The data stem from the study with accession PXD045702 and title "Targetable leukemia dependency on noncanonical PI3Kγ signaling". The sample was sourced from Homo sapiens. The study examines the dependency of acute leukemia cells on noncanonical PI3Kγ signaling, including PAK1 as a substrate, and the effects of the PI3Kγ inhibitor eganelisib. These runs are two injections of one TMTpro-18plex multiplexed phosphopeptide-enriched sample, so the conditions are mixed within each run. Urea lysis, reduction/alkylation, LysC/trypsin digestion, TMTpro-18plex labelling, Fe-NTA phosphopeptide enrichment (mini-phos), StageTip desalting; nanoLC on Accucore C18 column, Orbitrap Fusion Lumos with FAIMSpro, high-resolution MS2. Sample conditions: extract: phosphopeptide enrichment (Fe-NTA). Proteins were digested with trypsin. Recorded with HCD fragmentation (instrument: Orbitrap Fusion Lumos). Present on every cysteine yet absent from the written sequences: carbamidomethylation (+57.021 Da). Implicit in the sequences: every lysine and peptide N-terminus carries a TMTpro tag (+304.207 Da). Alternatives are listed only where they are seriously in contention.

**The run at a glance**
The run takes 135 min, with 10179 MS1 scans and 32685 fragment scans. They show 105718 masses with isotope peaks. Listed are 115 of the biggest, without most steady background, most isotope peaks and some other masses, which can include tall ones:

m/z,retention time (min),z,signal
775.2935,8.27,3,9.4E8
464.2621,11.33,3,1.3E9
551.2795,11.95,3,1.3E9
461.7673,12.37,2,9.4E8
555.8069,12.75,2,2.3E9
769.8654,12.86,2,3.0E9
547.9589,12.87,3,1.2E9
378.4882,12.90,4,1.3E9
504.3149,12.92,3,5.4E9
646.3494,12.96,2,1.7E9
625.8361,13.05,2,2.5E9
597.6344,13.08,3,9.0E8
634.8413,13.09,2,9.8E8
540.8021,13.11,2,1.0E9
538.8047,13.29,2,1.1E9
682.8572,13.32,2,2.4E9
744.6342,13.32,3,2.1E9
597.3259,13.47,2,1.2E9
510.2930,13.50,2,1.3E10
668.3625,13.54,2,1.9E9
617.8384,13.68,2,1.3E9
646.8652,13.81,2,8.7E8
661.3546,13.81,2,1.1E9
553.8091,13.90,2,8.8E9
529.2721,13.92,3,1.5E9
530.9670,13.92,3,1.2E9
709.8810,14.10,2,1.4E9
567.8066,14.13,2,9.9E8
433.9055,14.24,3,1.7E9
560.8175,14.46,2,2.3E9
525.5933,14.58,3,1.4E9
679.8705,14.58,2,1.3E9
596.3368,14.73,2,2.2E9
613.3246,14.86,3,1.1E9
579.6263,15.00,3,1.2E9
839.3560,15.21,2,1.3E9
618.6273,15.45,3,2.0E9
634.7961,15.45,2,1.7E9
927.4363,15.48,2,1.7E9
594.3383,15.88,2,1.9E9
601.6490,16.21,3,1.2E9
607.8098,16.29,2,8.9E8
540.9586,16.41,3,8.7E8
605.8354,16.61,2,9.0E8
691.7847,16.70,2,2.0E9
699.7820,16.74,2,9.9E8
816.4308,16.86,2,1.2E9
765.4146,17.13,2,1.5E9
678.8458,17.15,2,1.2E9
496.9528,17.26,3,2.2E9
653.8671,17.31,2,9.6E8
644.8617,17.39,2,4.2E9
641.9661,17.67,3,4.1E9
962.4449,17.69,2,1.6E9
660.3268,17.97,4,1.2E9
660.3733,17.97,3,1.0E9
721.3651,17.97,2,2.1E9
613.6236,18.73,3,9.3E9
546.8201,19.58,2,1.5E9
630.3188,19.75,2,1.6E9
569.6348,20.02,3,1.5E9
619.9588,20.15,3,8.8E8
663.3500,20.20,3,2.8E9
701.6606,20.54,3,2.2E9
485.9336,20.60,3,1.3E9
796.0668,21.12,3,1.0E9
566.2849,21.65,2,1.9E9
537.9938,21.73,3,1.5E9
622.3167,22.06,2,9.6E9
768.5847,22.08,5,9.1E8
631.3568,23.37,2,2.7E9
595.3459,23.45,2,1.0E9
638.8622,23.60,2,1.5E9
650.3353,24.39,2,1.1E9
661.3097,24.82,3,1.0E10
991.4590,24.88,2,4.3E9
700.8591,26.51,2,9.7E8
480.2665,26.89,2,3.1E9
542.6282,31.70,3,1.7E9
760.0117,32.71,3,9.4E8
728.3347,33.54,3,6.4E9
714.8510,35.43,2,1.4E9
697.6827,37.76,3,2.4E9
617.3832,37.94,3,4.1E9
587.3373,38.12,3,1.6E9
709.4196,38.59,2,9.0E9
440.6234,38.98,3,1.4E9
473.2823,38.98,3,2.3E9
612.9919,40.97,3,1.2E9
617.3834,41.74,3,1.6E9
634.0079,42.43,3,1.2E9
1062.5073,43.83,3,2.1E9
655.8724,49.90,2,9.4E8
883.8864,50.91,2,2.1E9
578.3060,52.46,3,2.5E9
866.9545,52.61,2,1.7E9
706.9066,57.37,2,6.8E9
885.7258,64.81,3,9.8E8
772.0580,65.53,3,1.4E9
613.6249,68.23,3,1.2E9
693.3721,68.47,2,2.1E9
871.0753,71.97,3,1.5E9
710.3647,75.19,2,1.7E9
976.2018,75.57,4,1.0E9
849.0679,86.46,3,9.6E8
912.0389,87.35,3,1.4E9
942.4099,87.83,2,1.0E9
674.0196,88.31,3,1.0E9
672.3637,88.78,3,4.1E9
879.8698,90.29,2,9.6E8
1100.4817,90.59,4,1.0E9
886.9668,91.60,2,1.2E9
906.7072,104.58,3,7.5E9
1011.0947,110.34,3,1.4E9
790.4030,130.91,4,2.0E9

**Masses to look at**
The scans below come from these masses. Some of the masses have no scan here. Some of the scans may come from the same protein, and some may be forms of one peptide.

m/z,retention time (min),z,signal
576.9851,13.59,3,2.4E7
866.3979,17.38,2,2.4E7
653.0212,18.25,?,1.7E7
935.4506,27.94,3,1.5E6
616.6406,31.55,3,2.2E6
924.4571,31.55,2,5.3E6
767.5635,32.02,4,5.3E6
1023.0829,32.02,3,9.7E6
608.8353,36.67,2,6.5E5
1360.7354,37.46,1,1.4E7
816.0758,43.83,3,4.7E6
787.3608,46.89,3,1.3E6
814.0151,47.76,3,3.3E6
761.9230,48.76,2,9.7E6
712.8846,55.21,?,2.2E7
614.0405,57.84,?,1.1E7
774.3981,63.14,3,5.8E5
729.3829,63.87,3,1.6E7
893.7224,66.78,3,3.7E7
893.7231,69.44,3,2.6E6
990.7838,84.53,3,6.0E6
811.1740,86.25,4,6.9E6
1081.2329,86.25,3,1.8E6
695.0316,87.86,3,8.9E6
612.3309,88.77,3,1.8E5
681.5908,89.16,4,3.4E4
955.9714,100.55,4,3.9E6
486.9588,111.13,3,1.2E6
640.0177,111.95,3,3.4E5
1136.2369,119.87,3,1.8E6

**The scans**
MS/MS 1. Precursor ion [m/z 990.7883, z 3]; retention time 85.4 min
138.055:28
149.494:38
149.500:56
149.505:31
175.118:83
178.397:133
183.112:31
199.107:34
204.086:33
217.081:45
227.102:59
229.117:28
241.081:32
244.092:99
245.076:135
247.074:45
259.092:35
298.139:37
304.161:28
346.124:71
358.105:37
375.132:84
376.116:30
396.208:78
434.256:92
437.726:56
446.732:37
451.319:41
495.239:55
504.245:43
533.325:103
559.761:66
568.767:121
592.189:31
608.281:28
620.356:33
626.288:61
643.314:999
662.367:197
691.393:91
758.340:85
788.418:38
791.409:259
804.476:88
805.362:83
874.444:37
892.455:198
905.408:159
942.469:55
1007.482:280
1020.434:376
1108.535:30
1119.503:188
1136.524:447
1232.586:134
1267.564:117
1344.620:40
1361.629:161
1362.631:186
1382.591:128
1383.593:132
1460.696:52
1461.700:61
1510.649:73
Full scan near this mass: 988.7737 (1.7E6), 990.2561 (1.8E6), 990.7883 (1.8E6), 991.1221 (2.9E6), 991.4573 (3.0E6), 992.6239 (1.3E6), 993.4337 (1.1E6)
Assignment: EVEETDEMDQVELVDFDPNQER
Probability: 0.99
From: DnaJ homolog subfamily A member 1 (DNAJA1, P31689)
Explained peaks:
- 175.118: y1
- 217.081: int(TD)
- 229.117: int(VE)
- 241.081: int(EE-H2O)
- 244.092: int(DQ)
- 245.076: int(DE)
- 247.074: int(MD)
- 259.092: int(EE)
- 304.161: y2
- 346.124: int(ETD)
- 358.105: int(DEM-H2O)
- 375.132: int(MDQ)
- 376.116: int(DEM)
- 434.256: b1
- 533.325: b2
- 608.281: y10-NH3²⁺
- 626.288: y5-NH3
- 643.314: y5
- 662.367: b3
- 758.340: y6
- 791.409: b4
- 874.444: b5-H2O
- 892.455: b5
- 905.408: y7
- 1007.482: b6
- 1020.434: y8
- 1108.535: a7
- 1119.503: y9
- 1136.524: b7
- 1232.586: y10
- 1267.564: b8
- 1361.629: y11
- 1362.631: y11 13C
- 1382.591: b9
- 1383.593: b9 13C
- 1460.696: y12
- 1461.700: y12 13C
- 1510.649: b10

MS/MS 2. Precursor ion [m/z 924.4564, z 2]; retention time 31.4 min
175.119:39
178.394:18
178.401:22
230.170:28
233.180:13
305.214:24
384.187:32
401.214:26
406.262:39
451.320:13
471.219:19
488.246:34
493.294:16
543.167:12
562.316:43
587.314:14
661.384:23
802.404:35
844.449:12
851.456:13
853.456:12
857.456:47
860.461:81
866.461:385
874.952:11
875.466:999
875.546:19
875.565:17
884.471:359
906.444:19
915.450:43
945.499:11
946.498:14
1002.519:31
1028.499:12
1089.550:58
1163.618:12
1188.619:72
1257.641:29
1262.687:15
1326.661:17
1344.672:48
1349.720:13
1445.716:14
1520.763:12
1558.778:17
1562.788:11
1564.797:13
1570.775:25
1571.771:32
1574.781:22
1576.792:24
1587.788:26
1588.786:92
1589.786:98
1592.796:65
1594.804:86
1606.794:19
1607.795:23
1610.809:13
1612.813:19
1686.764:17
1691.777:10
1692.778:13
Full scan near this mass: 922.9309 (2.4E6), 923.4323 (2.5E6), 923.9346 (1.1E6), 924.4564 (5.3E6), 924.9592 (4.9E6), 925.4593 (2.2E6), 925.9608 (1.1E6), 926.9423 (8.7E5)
Assignment: TSS(ph)VSSISQVSPER
Probability: 0.98
From: Phosphatidylinositol 4-kinase alpha (PI4KA, P42356)
Explained peaks:
- 175.119: y1
- 305.214: tag ion
- 384.187: y3-NH3
- 401.214: y3
- 406.262: b1
- 471.219: y4-NH3
- 488.246: y4
- 493.294: b2
- 562.316: b3-H3PO4
- 587.314: y5
- 661.384: b4-H3PO4
- 802.404: y7
- 875.466: parent-H3PO4²⁺
- 915.450: parent-H2O²⁺
- 1002.519: y9
- 1028.499: b7-H2O
- 1089.550: y10
- 1163.618: b9-H3PO4
- 1188.619: y11
- 1257.641: y12-H3PO4
- 1262.687: b10-H3PO4
- 1344.672: y13-H3PO4
- 1349.720: b11-H3PO4

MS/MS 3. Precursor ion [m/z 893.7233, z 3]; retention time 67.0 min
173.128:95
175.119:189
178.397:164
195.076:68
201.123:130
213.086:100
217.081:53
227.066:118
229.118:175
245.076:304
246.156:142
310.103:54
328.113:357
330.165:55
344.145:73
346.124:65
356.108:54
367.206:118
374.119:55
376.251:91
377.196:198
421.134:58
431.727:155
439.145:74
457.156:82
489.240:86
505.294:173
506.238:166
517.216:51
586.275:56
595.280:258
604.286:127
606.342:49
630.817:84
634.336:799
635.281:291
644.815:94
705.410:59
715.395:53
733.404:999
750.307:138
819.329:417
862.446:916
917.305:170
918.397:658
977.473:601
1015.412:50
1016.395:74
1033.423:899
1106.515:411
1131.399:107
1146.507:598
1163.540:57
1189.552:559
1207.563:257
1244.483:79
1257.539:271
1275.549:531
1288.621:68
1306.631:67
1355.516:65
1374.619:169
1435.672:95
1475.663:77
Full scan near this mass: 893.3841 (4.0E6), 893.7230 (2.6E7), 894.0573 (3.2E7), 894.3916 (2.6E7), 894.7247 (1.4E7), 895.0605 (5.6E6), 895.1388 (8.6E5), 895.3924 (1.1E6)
Assignment: AEEVEDETVELDVS(ph)DEEMAR
Probability: 0.99
From: M-phase phosphoprotein 6 (MPHOSPH6, Q99547)
Explained peaks:
- 173.128: int(TV-CO)
- 175.119: y1
- 201.123: int(TV)
- 217.081: int(ED-CO)
- 227.066: int(ED-H2O)
- 229.118: int(EV)
- 245.076: int(ED)
- 246.156: y2
- 328.113: int(DET-H2O)
- 330.165: int(ETV)
- 344.145: int(VED)
- 346.124: int(DET)
- 356.108: int(EDE-H2O)
- 374.119: int(EDE)
- 376.251: b1
- 377.196: y3
- 505.294: b2
- 506.238: y4
- 517.216: y9-H3PO4²⁺
- 606.342: a3
- 634.336: b3
- 635.281: y5
- 705.410: a4
- 715.395: b4-H2O
- 733.404: b4
- 750.307: y6
- 819.329: y7-H3PO4
- 862.446: b5
- 917.305: y7
- 918.397: y8-H3PO4
- 977.473: b6
- 1033.423: y9-H3PO4
- 1106.515: b7
- 1131.399: y9
- 1146.507: y10-H3PO4
- 1189.552: b8-H2O
- 1207.563: b8
- 1244.483: y10
- 1275.549: y11-H3PO4
- 1288.621: b9-H2O
- 1306.631: b9
- 1355.516: y11-H2O
- 1374.619: y12-H3PO4
- 1435.672: b10
- 1475.663: y13-H3PO4

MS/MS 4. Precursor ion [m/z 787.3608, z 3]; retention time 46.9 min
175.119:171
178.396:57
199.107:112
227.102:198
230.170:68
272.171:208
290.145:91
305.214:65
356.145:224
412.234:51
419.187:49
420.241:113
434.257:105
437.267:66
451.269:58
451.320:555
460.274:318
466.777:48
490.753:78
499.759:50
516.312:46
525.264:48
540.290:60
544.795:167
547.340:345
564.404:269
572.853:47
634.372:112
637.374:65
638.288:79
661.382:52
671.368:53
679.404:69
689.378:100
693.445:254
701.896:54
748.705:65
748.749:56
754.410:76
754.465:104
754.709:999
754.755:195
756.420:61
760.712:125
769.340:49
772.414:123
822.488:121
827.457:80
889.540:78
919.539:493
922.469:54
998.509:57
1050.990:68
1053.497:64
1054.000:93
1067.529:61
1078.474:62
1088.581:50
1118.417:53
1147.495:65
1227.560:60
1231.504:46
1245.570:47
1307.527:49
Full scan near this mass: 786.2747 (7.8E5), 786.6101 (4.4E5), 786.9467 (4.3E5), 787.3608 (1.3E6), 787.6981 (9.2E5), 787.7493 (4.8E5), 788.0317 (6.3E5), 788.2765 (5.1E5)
Assignment: EISS(ph)S(ph)PESCPEEIK
Probability: 0.70
Also possible: EISSS(ph)PES(ph)CPEEIK (confidence 0.15); EISS(ph)SPES(ph)CPEEIK (confidence 0.05)
From: DNA repair endonuclease XPF (ERCC4, Q92889)
Explained peaks, assuming the first:
- 199.107: int(PE-CO)
- 227.102: int(PE)
- 305.214: tag ion
- 356.145: int(PEE)
- 434.257: b1
- 451.269: y5-H2O²⁺
- 451.320: y1
- 460.274: y5²⁺
- 540.290: y6²⁺
- 547.340: b2
- 564.404: y2
- 634.372: b3
- 693.445: y3
- 822.488: y4
- 919.539: y5

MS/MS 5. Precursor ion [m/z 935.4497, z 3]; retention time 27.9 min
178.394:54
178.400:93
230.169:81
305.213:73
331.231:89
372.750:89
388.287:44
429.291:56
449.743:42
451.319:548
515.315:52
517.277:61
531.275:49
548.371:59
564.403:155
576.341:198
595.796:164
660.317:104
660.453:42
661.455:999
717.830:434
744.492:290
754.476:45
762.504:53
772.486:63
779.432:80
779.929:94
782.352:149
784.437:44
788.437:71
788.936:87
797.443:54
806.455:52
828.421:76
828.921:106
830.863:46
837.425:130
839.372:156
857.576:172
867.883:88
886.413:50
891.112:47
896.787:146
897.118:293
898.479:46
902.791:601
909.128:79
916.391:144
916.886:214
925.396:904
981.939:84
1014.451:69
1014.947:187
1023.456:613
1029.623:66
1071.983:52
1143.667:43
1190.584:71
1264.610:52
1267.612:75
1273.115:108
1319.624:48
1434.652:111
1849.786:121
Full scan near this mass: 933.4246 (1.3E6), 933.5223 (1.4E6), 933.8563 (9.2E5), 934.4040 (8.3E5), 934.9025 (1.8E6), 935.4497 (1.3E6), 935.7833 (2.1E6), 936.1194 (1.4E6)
Assignment: RDHANYEEDENGDIT(ph)PIK
Probability: 0.99
From: M-phase phosphoprotein 6 (MPHOSPH6, Q99547)
Explained peaks:
- 305.213: tag ion
- 331.231: y3²⁺
- 372.750: y4-H3PO4²⁺
- 429.291: y5-H3PO4²⁺
- 449.743: b5²⁺
- 451.319: y1
- 515.315: y7-H3PO4²⁺
- 531.275: b6²⁺
- 564.403: y2
- 576.341: b2
- 595.796: b7²⁺
- 660.317: b8²⁺
- 661.455: y3
- 717.830: b9²⁺
- 744.492: y4-H3PO4
- 782.352: b10²⁺
- 784.437: b4
- 830.863: b11-NH3²⁺
- 839.372: b11²⁺
- 857.576: y5-H3PO4
- 867.883: b12²⁺
- 898.479: b5
- 902.791: parent-H3PO4³⁺
- 916.391: b13-H2O²⁺
- 916.886: b13-NH3²⁺
- 925.396: b13²⁺
- 981.939: b14²⁺
- 1023.456: b15-H3PO4²⁺
- 1029.623: y7-H3PO4
- 1071.983: b16-H3PO4²⁺
- 1143.667: y8-H3PO4
- 1190.584: b7
- 1319.624: b8
- 1434.652: b9
- 1849.786: b13

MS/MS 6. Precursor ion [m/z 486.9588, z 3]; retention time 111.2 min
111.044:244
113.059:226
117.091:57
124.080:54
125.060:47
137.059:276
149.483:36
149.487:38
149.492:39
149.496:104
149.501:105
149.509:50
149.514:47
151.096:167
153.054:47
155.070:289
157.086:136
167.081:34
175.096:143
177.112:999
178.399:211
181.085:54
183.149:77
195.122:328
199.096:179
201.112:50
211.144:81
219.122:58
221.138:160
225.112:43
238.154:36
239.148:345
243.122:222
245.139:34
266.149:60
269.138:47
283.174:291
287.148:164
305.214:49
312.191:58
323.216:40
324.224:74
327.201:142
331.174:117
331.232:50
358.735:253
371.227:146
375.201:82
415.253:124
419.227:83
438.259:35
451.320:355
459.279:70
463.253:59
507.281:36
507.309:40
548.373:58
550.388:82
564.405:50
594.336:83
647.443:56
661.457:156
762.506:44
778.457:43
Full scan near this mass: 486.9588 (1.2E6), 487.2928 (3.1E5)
Assignment: unidentified

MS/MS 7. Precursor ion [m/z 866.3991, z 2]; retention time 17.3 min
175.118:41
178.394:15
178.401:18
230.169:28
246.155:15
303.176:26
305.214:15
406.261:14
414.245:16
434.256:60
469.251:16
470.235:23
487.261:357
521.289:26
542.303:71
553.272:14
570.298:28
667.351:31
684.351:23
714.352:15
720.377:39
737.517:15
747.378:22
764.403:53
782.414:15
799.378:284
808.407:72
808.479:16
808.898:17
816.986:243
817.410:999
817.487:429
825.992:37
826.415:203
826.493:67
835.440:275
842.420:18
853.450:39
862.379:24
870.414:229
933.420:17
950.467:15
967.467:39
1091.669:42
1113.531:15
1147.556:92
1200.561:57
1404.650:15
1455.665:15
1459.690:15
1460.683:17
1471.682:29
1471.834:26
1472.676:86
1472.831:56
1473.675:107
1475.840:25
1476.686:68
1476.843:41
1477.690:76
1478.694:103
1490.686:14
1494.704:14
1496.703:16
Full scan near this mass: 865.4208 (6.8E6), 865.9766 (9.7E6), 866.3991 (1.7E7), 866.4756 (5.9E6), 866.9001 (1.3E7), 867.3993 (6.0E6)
Assignment: ESYDAPPT(ph)PSGAR
Probability: 0.99
From: ATPase WRNIP1 (WRNIP1, Q96S55)
Explained peaks:
- 175.118: y1
- 246.155: y2
- 303.176: y3
- 305.214: tag ion
- 406.261: a1
- 434.256: b1
- 469.251: y5-H2O
- 470.235: y5-NH3
- 487.261: y5
- 521.289: b2
- 570.298: y6-H3PO4
- 667.351: y7-H3PO4
- 684.351: b3
- 764.403: y8-H3PO4
- 799.378: b4
- 817.410: parent-H3PO4²⁺
- 835.440: y9-H3PO4
- 842.420: a5
- 862.379: y8
- 870.414: b5
- 933.420: y9
- 950.467: y10-H3PO4
- 967.467: b6
- 1113.531: y11-H3PO4
- 1147.556: b8-H3PO4
- 1200.561: y12-H3PO4
- 1459.690: b12-H3PO4
- 1460.683: b12-H3PO4 13C

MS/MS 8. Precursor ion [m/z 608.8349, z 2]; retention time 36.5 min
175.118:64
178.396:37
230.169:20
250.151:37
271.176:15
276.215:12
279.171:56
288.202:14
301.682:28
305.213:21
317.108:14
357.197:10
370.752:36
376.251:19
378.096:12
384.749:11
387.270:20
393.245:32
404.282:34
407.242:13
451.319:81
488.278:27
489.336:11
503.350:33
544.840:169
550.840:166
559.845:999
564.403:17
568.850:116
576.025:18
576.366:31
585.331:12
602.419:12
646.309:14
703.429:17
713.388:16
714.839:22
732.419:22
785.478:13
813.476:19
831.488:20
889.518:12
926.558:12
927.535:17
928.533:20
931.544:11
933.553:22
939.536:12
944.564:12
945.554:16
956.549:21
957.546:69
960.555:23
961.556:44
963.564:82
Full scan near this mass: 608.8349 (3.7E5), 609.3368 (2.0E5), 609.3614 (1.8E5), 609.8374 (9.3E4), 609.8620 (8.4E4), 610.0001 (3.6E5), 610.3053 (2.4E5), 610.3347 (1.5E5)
Assignment: ALSS(ph)SVIR
Probability: 0.55
Also possible: ALSSS(ph)VIR (confidence 0.40)
From: Neuroguidin (NGDN, Q8NEJ9)
Explained peaks, assuming the first:
- 175.118: y1
- 271.176: y2-NH3
- 288.202: y2
- 305.213: tag ion
- 376.251: b1
- 387.270: y3
- 489.336: b2
- 559.845: parent-H3PO4²⁺
- 576.366: b3
- 732.419: b5-H3PO4
- 831.488: b6-H3PO4
- 944.564: b7-H3PO4

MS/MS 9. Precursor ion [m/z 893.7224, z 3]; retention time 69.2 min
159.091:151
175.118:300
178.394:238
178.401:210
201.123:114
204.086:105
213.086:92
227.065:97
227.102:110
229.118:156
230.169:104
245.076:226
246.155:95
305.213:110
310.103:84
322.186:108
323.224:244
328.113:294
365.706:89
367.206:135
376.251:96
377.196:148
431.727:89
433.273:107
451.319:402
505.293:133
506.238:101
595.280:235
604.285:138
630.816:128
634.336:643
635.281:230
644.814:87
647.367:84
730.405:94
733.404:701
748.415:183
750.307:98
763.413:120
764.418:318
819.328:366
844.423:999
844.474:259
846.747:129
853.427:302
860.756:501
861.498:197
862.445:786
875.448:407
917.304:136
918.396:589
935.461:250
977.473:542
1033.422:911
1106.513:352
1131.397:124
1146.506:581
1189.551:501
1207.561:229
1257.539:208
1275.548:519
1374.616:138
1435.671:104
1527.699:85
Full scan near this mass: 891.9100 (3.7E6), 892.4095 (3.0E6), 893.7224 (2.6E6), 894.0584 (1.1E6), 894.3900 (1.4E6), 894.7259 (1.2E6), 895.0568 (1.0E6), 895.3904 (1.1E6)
The same precursor as scan 3, but 2 min later. Shared peaks include that scan's y1, y2, y3, y4, y5, y6, y7 and y9.
Assignment: AEEVEDETVELDVS(ph)DEEMAR
Probability: 0.99
From: M-phase phosphoprotein 6 (MPHOSPH6, Q99547)
Explained peaks:
- 175.118: y1
- 201.123: int(TV)
- 227.065: int(ED-H2O)
- 229.118: int(EV)
- 245.076: int(ED)
- 246.155: y2
- 305.213: tag ion
- 376.251: b1
- 377.196: y3
- 505.293: b2
- 506.238: y4
- 634.336: b3
- 635.281: y5
- 733.404: b4
- 750.307: y6
- 819.328: y7-H3PO4
- 862.445: b5
- 917.304: y7
- 918.396: y8-H3PO4
- 977.473: b6
- 1033.422: y9-H3PO4
- 1106.513: b7
- 1131.397: y9
- 1146.506: y10-H3PO4
- 1189.551: b8-H2O
- 1207.561: b8
- 1275.548: y11-H3PO4
- 1374.616: y12-H3PO4
- 1435.671: b10

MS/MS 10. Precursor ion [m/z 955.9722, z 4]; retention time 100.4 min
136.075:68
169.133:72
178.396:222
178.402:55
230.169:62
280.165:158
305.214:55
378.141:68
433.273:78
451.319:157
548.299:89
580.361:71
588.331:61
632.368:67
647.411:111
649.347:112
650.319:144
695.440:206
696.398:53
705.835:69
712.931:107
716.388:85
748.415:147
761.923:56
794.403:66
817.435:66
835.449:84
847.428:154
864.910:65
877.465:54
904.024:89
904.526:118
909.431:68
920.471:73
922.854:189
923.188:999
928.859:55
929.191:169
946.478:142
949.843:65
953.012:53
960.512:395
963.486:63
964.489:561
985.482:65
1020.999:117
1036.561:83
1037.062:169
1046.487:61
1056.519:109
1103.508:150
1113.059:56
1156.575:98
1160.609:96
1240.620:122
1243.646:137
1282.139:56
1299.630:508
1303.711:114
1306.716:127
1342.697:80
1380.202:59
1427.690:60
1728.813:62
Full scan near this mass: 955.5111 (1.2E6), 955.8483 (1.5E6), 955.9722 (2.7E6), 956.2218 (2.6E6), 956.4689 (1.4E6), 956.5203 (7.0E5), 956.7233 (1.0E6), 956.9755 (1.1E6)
Assignment: QDTVSEPVT(ph)PASLAALQSDVQPVGHDYVEEVR
Probability: 0.98
From: Zinc finger RNA-binding protein (ZFR, Q96KR1)
Explained peaks:
- 136.075: imm(Y)
- 305.214: tag ion
- 378.141: int(PVT(ph))
- 433.273: b1
- 548.299: b2
- 649.347: b3
- 650.319: y11²⁺
- 705.835: y12-NH3²⁺
- 748.415: b4
- 794.403: y6
- 817.435: b5-H2O
- 835.449: b5
- 864.910: y15²⁺
- 909.431: y7
- 946.478: b6-H2O
- 964.489: b6
- 985.482: y17²⁺
- 1020.999: y18²⁺
- 1046.487: y8
- 1056.519: y19²⁺
- 1103.508: y9
- 1113.059: y20²⁺
- 1156.575: y21²⁺
- 1160.609: b8
- 1240.620: y23²⁺
- 1243.646: b9-H3PO4
- 1282.139: y24-H3PO4²⁺
- 1299.630: y11
- 1380.202: y26-H3PO4²⁺
- 1427.690: y12
- 1728.813: y15

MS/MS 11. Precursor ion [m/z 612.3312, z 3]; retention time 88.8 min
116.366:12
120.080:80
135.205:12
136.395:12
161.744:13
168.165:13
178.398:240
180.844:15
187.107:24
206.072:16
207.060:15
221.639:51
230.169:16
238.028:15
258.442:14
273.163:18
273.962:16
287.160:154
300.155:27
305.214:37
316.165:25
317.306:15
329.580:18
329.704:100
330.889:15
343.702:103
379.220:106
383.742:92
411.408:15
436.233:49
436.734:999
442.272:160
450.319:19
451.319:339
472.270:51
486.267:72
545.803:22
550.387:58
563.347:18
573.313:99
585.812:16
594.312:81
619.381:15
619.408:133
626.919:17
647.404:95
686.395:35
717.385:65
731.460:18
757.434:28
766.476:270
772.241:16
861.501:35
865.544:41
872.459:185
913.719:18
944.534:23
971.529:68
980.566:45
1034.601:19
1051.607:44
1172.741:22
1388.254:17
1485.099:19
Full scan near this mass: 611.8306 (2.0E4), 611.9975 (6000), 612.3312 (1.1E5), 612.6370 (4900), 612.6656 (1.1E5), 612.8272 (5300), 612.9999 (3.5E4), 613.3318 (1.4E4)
Assignment: HMLADVFS(ph)VK
Probability: 0.99
From: Translin-associated protein X (TSNAX, Q99598)
Explained peaks:
- 120.080: imm(F)
- 221.639: b1²⁺
- 287.160: b2²⁺
- 300.155: int(LAD)
- 305.214: tag ion
- 343.702: b3²⁺
- 379.220: b4²⁺
- 383.742: y4-H3PO4²⁺
- 436.734: b5²⁺
- 442.272: b1
- 451.319: y1
- 486.267: b6²⁺
- 550.387: y2
- 573.313: b2
- 594.312: b8-H3PO4²⁺
- 619.408: y3-H3PO4
- 686.395: b3
- 717.385: y3
- 757.434: b4
- 766.476: y4-H3PO4
- 865.544: y5-H3PO4
- 872.459: b5
- 971.529: b6
- 980.566: y6-H3PO4
- 1051.607: y7-H3PO4

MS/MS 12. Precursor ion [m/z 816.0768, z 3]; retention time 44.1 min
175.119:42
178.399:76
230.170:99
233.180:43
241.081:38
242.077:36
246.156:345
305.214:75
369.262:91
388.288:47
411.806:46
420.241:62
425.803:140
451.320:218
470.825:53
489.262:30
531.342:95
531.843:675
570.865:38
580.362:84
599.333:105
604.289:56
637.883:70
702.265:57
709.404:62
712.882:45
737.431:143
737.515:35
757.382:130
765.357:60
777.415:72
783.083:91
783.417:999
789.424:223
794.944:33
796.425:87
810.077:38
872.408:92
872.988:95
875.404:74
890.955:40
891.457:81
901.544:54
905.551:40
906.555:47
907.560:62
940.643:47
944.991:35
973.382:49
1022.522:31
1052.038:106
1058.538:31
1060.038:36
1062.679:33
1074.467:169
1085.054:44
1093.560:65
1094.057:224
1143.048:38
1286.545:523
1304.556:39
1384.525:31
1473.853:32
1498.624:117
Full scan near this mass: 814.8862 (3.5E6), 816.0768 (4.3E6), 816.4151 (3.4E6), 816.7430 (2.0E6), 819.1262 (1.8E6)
Assignment: KIPDPDSDDVS(ph)EVDAR
Probability: 0.90
From: SWI/SNF-related matrix-associated actin-dependent regulator of chromatin subfamily A member 4 (SMARCA4, P51532)
Explained peaks:
- 175.119: y1
- 246.156: y2
- 305.214: tag ion
- 369.262: b1²⁺
- 425.803: b2²⁺
- 531.843: b4²⁺
- 637.883: b6²⁺
- 737.515: b1
- 757.382: y7-H3PO4
- 783.417: parent-H3PO4³⁺
- 796.425: b9²⁺
- 872.408: y8-H3PO4
- 944.991: b12-H3PO4²⁺
- 1052.038: b14-H3PO4²⁺
- 1062.679: b4
- 1074.467: y10-H3PO4
- 1286.545: y12-H3PO4
- 1384.525: y12
- 1498.624: y14-H3PO4
Looks chimeric with: DS(ph)DGVDGFEAEGKK, 3+, precursor 816.08. Ions: y1 451.320, b3 702.265, y3 940.643, b6 973.382, y8 1473.853

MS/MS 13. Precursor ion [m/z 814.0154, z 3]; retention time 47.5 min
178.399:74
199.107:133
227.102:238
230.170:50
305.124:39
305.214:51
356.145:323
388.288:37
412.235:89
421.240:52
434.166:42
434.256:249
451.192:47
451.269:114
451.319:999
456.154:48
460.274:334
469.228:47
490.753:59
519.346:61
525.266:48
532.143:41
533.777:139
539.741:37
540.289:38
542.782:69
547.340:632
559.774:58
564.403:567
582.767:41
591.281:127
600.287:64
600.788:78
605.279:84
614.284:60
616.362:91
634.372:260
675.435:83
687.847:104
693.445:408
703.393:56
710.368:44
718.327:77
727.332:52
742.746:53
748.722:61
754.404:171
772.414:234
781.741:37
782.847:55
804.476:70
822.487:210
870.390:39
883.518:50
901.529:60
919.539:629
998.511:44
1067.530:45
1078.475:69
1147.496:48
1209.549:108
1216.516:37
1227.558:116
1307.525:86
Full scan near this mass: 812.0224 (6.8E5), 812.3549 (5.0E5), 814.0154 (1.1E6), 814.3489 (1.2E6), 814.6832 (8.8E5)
Assignment: EISS(ph)S(ph)PES(ph)CPEEIK
Probability: 0.98
From: DNA repair endonuclease XPF (ERCC4, Q92889)
Explained peaks:
- 199.107: int(PE-CO)
- 227.102: int(PE)
- 305.214: tag ion
- 356.145: int(PEE)
- 434.256: b1
- 451.269: y5-H2O²⁺
- 451.319: y1
- 460.274: y5²⁺
- 469.228: int(PEEI)
- 519.346: a2
- 540.289: y6²⁺
- 547.340: b2
- 564.403: y2
- 616.362: b3-H2O
- 634.372: b3
- 675.435: y3-H2O
- 687.847: y9-H3PO4²⁺
- 693.445: y3
- 703.393: b4-H3PO4
- 804.476: y4-H2O
- 822.487: y4
- 870.390: b5-H3PO4
- 901.529: y5-H2O
- 919.539: y5

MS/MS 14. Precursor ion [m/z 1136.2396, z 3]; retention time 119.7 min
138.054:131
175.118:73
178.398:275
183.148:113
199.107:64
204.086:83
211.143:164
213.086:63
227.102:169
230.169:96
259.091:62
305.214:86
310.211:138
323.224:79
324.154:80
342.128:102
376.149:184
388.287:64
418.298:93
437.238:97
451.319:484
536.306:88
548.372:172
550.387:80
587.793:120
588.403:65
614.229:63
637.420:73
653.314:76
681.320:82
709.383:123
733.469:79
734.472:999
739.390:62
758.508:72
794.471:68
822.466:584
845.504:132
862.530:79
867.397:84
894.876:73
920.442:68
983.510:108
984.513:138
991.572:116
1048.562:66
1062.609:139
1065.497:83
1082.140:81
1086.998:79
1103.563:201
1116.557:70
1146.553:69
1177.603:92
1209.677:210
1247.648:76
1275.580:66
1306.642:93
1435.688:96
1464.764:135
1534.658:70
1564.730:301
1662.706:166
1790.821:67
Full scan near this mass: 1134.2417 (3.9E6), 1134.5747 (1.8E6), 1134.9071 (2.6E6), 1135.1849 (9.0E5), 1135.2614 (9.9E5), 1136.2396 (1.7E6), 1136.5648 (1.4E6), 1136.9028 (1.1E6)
Assignment: STFS(ph)LPEEEEEPEPLVFAEQPSVK
Probability: 0.65
Also possible: S(ph)TFSLPEEEEEPEPLVFAEQPSVK (confidence 0.15); ST(ph)FSLPEEEEEPEPLVFAEQPSVK (confidence 0.10)
From: E3 ubiquitin-protein ligase TRAF7 (TRAF7, Q6Q0C0)
Explained peaks, assuming the first:
- 183.148: int(LP-CO)
- 199.107: int(PE-CO)
- 211.143: int(LP)
- 227.102: int(PE)
- 259.091: int(EE)
- 305.214: tag ion
- 310.211: y3-H2O²⁺
- 324.154: int(PEP)
- 437.238: int(PEPL)
- 451.319: y1
- 536.306: int(PEPLV)
- 550.387: y2
- 614.229: int(PEEEE)
- 637.420: y3
- 709.383: b4-H3PO4
- 734.472: y4
- 822.466: b5-H3PO4
- 845.504: y5-NH3
- 862.530: y5
- 920.442: b5
- 991.572: y6
- 1048.562: b7-H3PO4
- 1062.609: y7
- 1103.563: parent-H3PO4³⁺
- 1177.603: b8-H3PO4
- 1209.677: y8
- 1275.580: b8
- 1306.642: b9-H3PO4
- 1435.688: b10-H3PO4
- 1564.730: b11-H3PO4
- 1662.706: b11
- 1790.821: b13-H3PO4

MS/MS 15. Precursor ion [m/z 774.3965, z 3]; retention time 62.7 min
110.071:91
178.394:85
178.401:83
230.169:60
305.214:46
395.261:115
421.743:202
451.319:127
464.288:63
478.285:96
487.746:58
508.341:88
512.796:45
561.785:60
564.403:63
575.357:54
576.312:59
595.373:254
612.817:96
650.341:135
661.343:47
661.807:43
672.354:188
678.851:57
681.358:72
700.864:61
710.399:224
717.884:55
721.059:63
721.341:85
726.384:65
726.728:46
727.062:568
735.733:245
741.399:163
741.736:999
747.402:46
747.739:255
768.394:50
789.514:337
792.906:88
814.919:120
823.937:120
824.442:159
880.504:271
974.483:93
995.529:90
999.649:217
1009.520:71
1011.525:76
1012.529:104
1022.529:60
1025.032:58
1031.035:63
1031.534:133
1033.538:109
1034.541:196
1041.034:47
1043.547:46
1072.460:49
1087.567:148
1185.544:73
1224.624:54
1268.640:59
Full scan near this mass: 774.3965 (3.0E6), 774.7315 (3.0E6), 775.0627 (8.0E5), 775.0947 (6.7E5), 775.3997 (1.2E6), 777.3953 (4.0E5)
Assignment: NRPTS(ph)ISWDGLDSGK
Probability: 0.80
Also possible: NRPT(ph)SISWDGLDSGK (confidence 0.15)
From: Phosphatidylethanolamine-binding protein 1 (PEBP1, P30086)
Explained peaks, assuming the first:
- 305.214: tag ion
- 421.743: b5-H3PO4²⁺
- 451.319: y1
- 478.285: b6-H3PO4²⁺
- 508.341: y2
- 561.785: b7-H2O²⁺
- 575.357: b2
- 595.373: y3
- 672.354: b9-H3PO4²⁺
- 700.864: b10-H3PO4²⁺
- 710.399: y4
- 721.341: b9²⁺
- 741.736: parent-H3PO4³⁺
- 768.394: parent-H2O³⁺
- 814.919: b12-H3PO4²⁺
- 880.504: y6
- 995.529: y7
- 1268.640: y9

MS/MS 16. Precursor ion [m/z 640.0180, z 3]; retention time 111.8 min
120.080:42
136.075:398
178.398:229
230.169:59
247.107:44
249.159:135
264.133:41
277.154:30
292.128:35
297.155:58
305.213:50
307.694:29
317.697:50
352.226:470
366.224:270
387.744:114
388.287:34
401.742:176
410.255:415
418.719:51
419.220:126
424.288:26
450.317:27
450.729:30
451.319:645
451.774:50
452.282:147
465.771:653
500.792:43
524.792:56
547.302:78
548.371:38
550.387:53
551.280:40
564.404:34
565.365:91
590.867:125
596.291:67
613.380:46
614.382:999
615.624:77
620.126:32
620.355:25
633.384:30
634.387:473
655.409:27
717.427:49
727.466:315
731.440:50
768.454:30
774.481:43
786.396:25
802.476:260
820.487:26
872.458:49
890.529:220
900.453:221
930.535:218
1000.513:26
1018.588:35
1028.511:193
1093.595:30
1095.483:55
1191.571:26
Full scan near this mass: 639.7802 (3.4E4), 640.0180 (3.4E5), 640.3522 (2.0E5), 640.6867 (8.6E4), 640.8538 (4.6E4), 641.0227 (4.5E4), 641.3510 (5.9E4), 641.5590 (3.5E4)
Assignment: FLS(ph)PAQYLYK
Probability: 0.99
From: Nuclear protein MDM1 (MDM1, Q8TC05)
Explained peaks:
- 120.080: imm(F)
- 136.075: imm(Y)
- 249.159: int(YL-CO)
- 264.133: int(QY-CO)
- 277.154: int(YL)
- 292.128: int(QY)
- 297.155: int(PAQ)
- 305.213: tag ion
- 307.694: y2²⁺
- 424.288: a1
- 451.319: y1
- 452.282: b1
- 565.365: b2
- 614.382: y2
- 634.387: b3-H3PO4
- 727.466: y3
- 731.440: b4-H3PO4
- 802.476: b5-H3PO4
- 872.458: a5
- 890.529: y4
- 900.453: b5
- 930.535: b6-H3PO4
- 1000.513: a6
- 1018.588: y5
- 1028.511: b6
- 1093.595: b7-H3PO4
- 1191.571: b7

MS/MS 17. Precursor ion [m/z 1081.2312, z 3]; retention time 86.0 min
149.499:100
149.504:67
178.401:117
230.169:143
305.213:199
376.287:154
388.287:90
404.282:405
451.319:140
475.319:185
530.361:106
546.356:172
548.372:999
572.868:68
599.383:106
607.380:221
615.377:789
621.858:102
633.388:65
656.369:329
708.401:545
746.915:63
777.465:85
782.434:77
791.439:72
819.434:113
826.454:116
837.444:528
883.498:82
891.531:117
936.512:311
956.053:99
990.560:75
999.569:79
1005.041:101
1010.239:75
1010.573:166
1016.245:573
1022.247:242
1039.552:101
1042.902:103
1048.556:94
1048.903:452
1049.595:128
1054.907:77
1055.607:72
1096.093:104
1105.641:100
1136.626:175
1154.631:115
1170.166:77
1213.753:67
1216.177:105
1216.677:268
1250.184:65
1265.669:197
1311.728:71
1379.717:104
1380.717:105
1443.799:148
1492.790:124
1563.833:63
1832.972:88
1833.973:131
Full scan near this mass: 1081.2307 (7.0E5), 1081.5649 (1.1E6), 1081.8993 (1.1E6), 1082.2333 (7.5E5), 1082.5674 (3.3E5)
Assignment: VAAS(ph)PKS(ph)PTAALNESLVECPK
Probability: 0.99
From: Centrosomal protein of 55 kDa (CEP55, Q53EZ4)
Explained peaks:
- 305.213: tag ion
- 376.287: a1
- 404.282: b1
- 451.319: y1
- 475.319: b2
- 530.361: y2-H2O
- 546.356: b3
- 548.372: y2
- 572.868: b6-H3PO4²⁺
- 615.377: b4-H3PO4
- 621.858: b6²⁺
- 656.369: b7-H3PO4²⁺
- 708.401: y3
- 819.434: y4-H2O
- 826.454: b11-H3PO4²⁺
- 837.444: y4
- 936.512: y5
- 1049.595: y6
- 1136.626: y7
- 1216.177: y17-H3PO4²⁺
- 1216.677: y17-H3PO4²⁺ 13C
- 1265.669: y8
- 1311.728: b7-H3PO4
- 1379.717: y9
- 1380.717: y9 13C
- 1492.790: y10
- 1563.833: y11
- 1832.972: y14
- 1833.973: y14 13C

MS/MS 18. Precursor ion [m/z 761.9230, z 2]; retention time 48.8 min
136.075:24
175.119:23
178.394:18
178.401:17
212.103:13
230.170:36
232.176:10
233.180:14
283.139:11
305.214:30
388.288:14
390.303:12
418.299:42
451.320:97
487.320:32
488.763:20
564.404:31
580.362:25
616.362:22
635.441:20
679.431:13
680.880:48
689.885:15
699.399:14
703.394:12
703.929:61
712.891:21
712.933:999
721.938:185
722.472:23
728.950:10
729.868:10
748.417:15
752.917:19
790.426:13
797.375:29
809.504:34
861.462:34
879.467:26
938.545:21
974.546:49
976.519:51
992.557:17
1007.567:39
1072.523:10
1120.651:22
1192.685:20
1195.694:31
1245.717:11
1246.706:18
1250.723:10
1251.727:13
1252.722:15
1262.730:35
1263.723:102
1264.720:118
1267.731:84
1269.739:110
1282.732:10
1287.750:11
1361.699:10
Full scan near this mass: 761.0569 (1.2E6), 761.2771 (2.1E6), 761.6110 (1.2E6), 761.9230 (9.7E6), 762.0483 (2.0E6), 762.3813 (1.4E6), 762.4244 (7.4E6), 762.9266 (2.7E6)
Assignment: LS(ph)ESSALK
Probability: 0.99
From: ATPase WRNIP1 (WRNIP1, Q96S55)
Explained peaks:
- 305.214: tag ion
- 390.303: a1
- 418.299: b1
- 451.320: y1
- 487.320: b2-H3PO4
- 564.404: y2
- 616.362: b3-H3PO4
- 635.441: y3
- 703.394: b4-H3PO4
- 712.933: parent-H3PO4²⁺
- 722.472: y4
- 752.917: parent-H2O²⁺
- 790.426: b5-H3PO4
- 809.504: y5
- 861.462: b6-H3PO4
- 938.545: y6
- 974.546: b7-H3PO4
- 1007.567: y7-H3PO4
- 1072.523: b7

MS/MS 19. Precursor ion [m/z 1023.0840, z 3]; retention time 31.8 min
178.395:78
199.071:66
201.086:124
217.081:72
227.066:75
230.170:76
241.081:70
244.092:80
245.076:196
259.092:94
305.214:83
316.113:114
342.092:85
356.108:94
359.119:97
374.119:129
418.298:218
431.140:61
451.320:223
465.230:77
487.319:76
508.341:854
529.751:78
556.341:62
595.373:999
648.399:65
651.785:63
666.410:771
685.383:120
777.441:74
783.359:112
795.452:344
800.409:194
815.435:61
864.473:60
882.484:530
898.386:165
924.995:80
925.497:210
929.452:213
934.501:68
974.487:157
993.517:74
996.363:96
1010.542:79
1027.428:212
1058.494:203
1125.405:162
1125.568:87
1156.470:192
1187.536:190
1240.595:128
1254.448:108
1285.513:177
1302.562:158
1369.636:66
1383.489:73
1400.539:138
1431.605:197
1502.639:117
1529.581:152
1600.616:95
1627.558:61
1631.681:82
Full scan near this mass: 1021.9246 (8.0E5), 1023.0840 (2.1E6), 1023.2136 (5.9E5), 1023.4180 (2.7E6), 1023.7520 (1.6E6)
Assignment: LS(ph)S(ph)EDEEEDEAEDDQSEASGK
Probability: 0.99
From: Neuroguidin (NGDN, Q8NEJ9)
Explained peaks:
- 199.071: int(SE-H2O)
- 201.086: int(EA)
- 217.081: int(SE)
- 227.066: int(ED-H2O)
- 241.081: int(EE-H2O)
- 244.092: int(DQ)
- 245.076: int(ED)
- 259.092: int(EE)
- 305.214: tag ion
- 316.113: int(DEA)
- 356.108: int(EDE-H2O)
- 359.119: int(DDQ)
- 374.119: int(EDE)
- 418.298: b1
- 431.140: int(AEDD)
- 451.320: y1
- 487.319: b2-H3PO4
- 508.341: y2
- 595.373: y3
- 648.399: y4-H2O
- 666.410: y4
- 777.441: y5-H2O
- 783.359: b4-H3PO4
- 795.452: y5
- 864.473: y6-H2O
- 882.484: y6
- 898.386: b5-H3PO4
- 993.517: y7-NH3
- 996.363: b5
- 1010.542: y7
- 1027.428: b6-H3PO4
- 1125.405: b6
- 1125.568: y8
- 1156.470: b7-H3PO4
- 1240.595: y9
- 1254.448: b7
- 1285.513: b8-H3PO4
- 1369.636: y10
- 1383.489: b8
- 1400.539: b9-H3PO4
- 1529.581: b10-H3PO4
- 1600.616: b11-H3PO4
- 1627.558: b10

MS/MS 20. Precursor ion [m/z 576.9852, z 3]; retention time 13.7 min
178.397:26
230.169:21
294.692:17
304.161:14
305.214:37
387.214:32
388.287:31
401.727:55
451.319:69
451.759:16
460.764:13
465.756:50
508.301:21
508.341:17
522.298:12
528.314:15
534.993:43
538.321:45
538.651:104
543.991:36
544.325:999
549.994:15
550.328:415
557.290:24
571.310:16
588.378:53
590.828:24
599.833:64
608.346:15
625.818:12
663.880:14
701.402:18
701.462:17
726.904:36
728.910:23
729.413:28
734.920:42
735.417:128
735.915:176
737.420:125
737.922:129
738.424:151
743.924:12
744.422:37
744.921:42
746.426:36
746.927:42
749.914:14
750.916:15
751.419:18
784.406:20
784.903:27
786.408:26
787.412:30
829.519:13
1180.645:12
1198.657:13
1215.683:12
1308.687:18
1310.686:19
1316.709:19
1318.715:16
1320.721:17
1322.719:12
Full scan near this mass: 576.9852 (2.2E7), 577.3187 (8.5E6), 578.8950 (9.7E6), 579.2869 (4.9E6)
Assignment: TNRGS(ph)QLHK
Probability: 0.60
Also possible: T(ph)NRGSQLHK (confidence 0.35)
From: Phosphatidylinositol 4-kinase alpha (PI4KA, P42356)
Explained peaks, assuming the first:
- 294.692: y2²⁺
- 305.214: tag ion
- 401.727: b5-H3PO4²⁺
- 451.319: y1
- 465.756: b6-H3PO4²⁺
- 522.298: b7-H3PO4²⁺
- 544.325: parent-H3PO4³⁺
- 571.310: parent-NH3³⁺
- 588.378: y2
- 590.828: b8-H3PO4²⁺
- 701.462: y3
- 829.519: y4
- 1180.645: b8-H3PO4

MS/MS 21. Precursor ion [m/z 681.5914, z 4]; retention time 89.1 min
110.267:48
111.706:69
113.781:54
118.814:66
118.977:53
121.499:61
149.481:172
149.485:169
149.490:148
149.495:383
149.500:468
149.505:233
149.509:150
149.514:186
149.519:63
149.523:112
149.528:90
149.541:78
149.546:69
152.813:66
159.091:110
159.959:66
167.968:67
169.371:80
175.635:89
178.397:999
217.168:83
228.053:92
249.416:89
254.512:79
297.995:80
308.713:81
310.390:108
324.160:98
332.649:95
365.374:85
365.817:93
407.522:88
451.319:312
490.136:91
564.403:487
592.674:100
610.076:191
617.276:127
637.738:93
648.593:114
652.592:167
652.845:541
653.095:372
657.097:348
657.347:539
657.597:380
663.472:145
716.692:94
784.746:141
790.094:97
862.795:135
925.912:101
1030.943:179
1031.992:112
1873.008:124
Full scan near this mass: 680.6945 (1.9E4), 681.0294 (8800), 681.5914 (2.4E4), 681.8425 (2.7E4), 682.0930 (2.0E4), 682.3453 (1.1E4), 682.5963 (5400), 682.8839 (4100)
Assignment: unidentified

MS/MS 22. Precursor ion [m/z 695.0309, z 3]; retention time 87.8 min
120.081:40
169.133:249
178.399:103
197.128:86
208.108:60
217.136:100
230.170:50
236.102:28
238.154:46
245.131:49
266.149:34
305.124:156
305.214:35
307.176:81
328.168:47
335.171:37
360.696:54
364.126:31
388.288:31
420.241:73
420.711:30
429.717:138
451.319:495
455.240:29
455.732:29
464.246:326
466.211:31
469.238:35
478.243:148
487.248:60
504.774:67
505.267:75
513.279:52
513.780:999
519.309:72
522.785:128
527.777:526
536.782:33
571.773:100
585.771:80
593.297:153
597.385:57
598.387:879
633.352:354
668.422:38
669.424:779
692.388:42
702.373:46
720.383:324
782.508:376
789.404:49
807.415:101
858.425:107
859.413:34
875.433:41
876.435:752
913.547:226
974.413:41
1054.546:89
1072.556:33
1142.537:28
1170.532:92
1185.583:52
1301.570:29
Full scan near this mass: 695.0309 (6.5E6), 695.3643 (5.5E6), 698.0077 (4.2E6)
Assignment: DVNSSS(ph)PVMLAFK
Probability: 0.98
From: Translin-associated protein X (TSNAX, Q99598)
Explained peaks:
- 120.081: imm(F)
- 169.133: int(PV-CO)
- 197.128: int(PV)
- 217.136: int(ML-CO)
- 245.131: int(ML)
- 305.214: tag ion
- 328.168: int(PVM)
- 364.126: int(S(ph)PV)
- 420.241: b1
- 451.319: y1
- 519.309: b2
- 598.387: y2
- 633.352: b3
- 669.424: y3
- 692.388: a4
- 702.373: b4-H2O
- 720.383: b4
- 782.508: y4
- 789.404: b5-H2O
- 807.415: b5
- 876.435: b6-H3PO4
- 913.547: y5
- 974.413: b6
- 1072.556: b8-H3PO4
- 1142.537: a8
- 1170.532: b8
- 1301.570: b9

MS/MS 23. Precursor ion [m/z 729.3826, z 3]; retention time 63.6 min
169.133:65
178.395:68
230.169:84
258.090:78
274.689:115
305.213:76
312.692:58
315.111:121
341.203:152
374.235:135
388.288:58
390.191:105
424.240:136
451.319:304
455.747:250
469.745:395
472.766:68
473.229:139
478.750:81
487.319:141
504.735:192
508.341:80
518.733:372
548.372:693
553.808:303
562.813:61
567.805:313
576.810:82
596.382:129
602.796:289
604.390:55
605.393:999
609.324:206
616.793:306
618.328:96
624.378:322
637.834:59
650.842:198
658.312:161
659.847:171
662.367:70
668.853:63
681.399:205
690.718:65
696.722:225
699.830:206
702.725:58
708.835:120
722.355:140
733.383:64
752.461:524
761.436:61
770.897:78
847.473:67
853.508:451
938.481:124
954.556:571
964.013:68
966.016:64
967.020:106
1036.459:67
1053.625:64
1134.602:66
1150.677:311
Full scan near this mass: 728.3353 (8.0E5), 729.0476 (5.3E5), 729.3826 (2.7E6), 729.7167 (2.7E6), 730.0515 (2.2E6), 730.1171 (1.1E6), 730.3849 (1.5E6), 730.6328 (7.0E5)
Assignment: S(ph)LHGPCPVTTFGPK
Probability: 0.99
From: NAD kinase (NADK, O95544)
Explained peaks:
- 258.090: int(PC)
- 274.689: y2²⁺
- 305.213: tag ion
- 312.692: b3-H3PO4²⁺
- 315.111: int(GPC)
- 341.203: b4-H3PO4²⁺
- 390.191: b4²⁺
- 451.319: y1
- 469.745: b6-H3PO4²⁺
- 487.319: b2-H3PO4
- 518.733: b6²⁺
- 548.372: y2
- 567.805: b8-H3PO4²⁺
- 605.393: y3
- 616.793: b8²⁺
- 618.328: b9-H3PO4²⁺
- 624.378: b3-H3PO4
- 658.312: b9-H2O²⁺
- 668.853: b10-H3PO4²⁺
- 681.399: b4-H3PO4
- 696.722: parent-H3PO4³⁺
- 708.835: b10-H2O²⁺
- 722.355: b3
- 752.461: y4
- 770.897: b12-H3PO4²⁺
- 853.508: y5
- 938.481: b6-H3PO4
- 954.556: y6
- 1036.459: b6
- 1053.625: y7
- 1134.602: b8-H3PO4
- 1150.677: y8

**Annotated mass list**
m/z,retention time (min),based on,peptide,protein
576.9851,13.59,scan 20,TNRGS(ph)QLHK (site uncertain),PI4KA
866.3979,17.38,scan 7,ESYDAPPT(ph)PSGAR,WRNIP1
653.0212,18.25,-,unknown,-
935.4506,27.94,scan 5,RDHANYEEDENGDIT(ph)PIK,MPHOSPH6
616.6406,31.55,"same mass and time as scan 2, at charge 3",TSS(ph)VSSISQVSPER,PI4KA
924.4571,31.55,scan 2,TSS(ph)VSSISQVSPER,PI4KA
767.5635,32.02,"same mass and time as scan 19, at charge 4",LS(ph)S(ph)EDEEEDEAEDDQSEASGK,NGDN
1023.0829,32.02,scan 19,LS(ph)S(ph)EDEEEDEAEDDQSEASGK,NGDN
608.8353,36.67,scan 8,ALSS(ph)SVIR (site uncertain),NGDN
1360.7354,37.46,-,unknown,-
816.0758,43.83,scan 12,KIPDPDSDDVS(ph)EVDAR,SMARCA4
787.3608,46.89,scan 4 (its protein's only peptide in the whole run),EISS(ph)S(ph)PESCPEEIK (site uncertain),ERCC4 (rests on one peptide)
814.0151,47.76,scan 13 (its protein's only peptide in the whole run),EISS(ph)S(ph)PES(ph)CPEEIK,ERCC4 (rests on one peptide)
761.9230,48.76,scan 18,LS(ph)ESSALK,WRNIP1
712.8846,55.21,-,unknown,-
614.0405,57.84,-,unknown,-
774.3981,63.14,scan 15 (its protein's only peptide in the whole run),NRPTS(ph)ISWDGLDSGK (site uncertain),PEBP1 (rests on one peptide)
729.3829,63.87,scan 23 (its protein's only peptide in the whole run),S(ph)LHGPCPVTTFGPK,NADK (rests on one peptide)
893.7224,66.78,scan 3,AEEVEDETVELDVS(ph)DEEMAR,MPHOSPH6
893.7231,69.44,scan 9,AEEVEDETVELDVS(ph)DEEMAR,MPHOSPH6
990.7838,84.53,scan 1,EVEETDEMDQVELVDFDPNQER,DNAJA1
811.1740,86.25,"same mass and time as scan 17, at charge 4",VAAS(ph)PKS(ph)PTAALNESLVECPK,CEP55
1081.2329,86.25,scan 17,VAAS(ph)PKS(ph)PTAALNESLVECPK,CEP55
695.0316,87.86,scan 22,DVNSSS(ph)PVMLAFK,TSNAX
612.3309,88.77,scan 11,HMLADVFS(ph)VK,TSNAX
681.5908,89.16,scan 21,unknown,-
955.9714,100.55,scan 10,QDTVSEPVT(ph)PASLAALQSDVQPVGHDYVEEVR,ZFR
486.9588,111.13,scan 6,unknown,-
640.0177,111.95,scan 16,FLS(ph)PAQYLYK,MDM1
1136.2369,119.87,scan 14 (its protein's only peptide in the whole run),STFS(ph)LPEEEEEPEPLVFAEQPSVK (site uncertain),TRAF7 (rests on one peptide)

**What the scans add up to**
- Scans 2 and 20: 2 peptides of Phosphatidylinositol 4-kinase alpha (PI4KA, P42356). These scans cover residues 255-268 and 1475-1483 of its 2102 residues.
- Scans 3, 5 and 9: 2 peptides of M-phase phosphoprotein 6 (MPHOSPH6, Q99547). These scans cover residues 97-116 and 133-150 of its 160 residues.
- Scans 7 and 18: 2 peptides of ATPase WRNIP1 (WRNIP1, Q96S55). These scans cover residues 74-81 and 109-121 of its 665 residues.
- Scans 8 and 19: 2 peptides of Neuroguidin (NGDN, Q8NEJ9). These scans cover residues 141-161 and 200-207 of its 315 residues.
- Scans 11 and 22: 2 peptides of Translin-associated protein X (TSNAX, Q99598). These scans cover residues 28-40 and 270-279 of its 290 residues.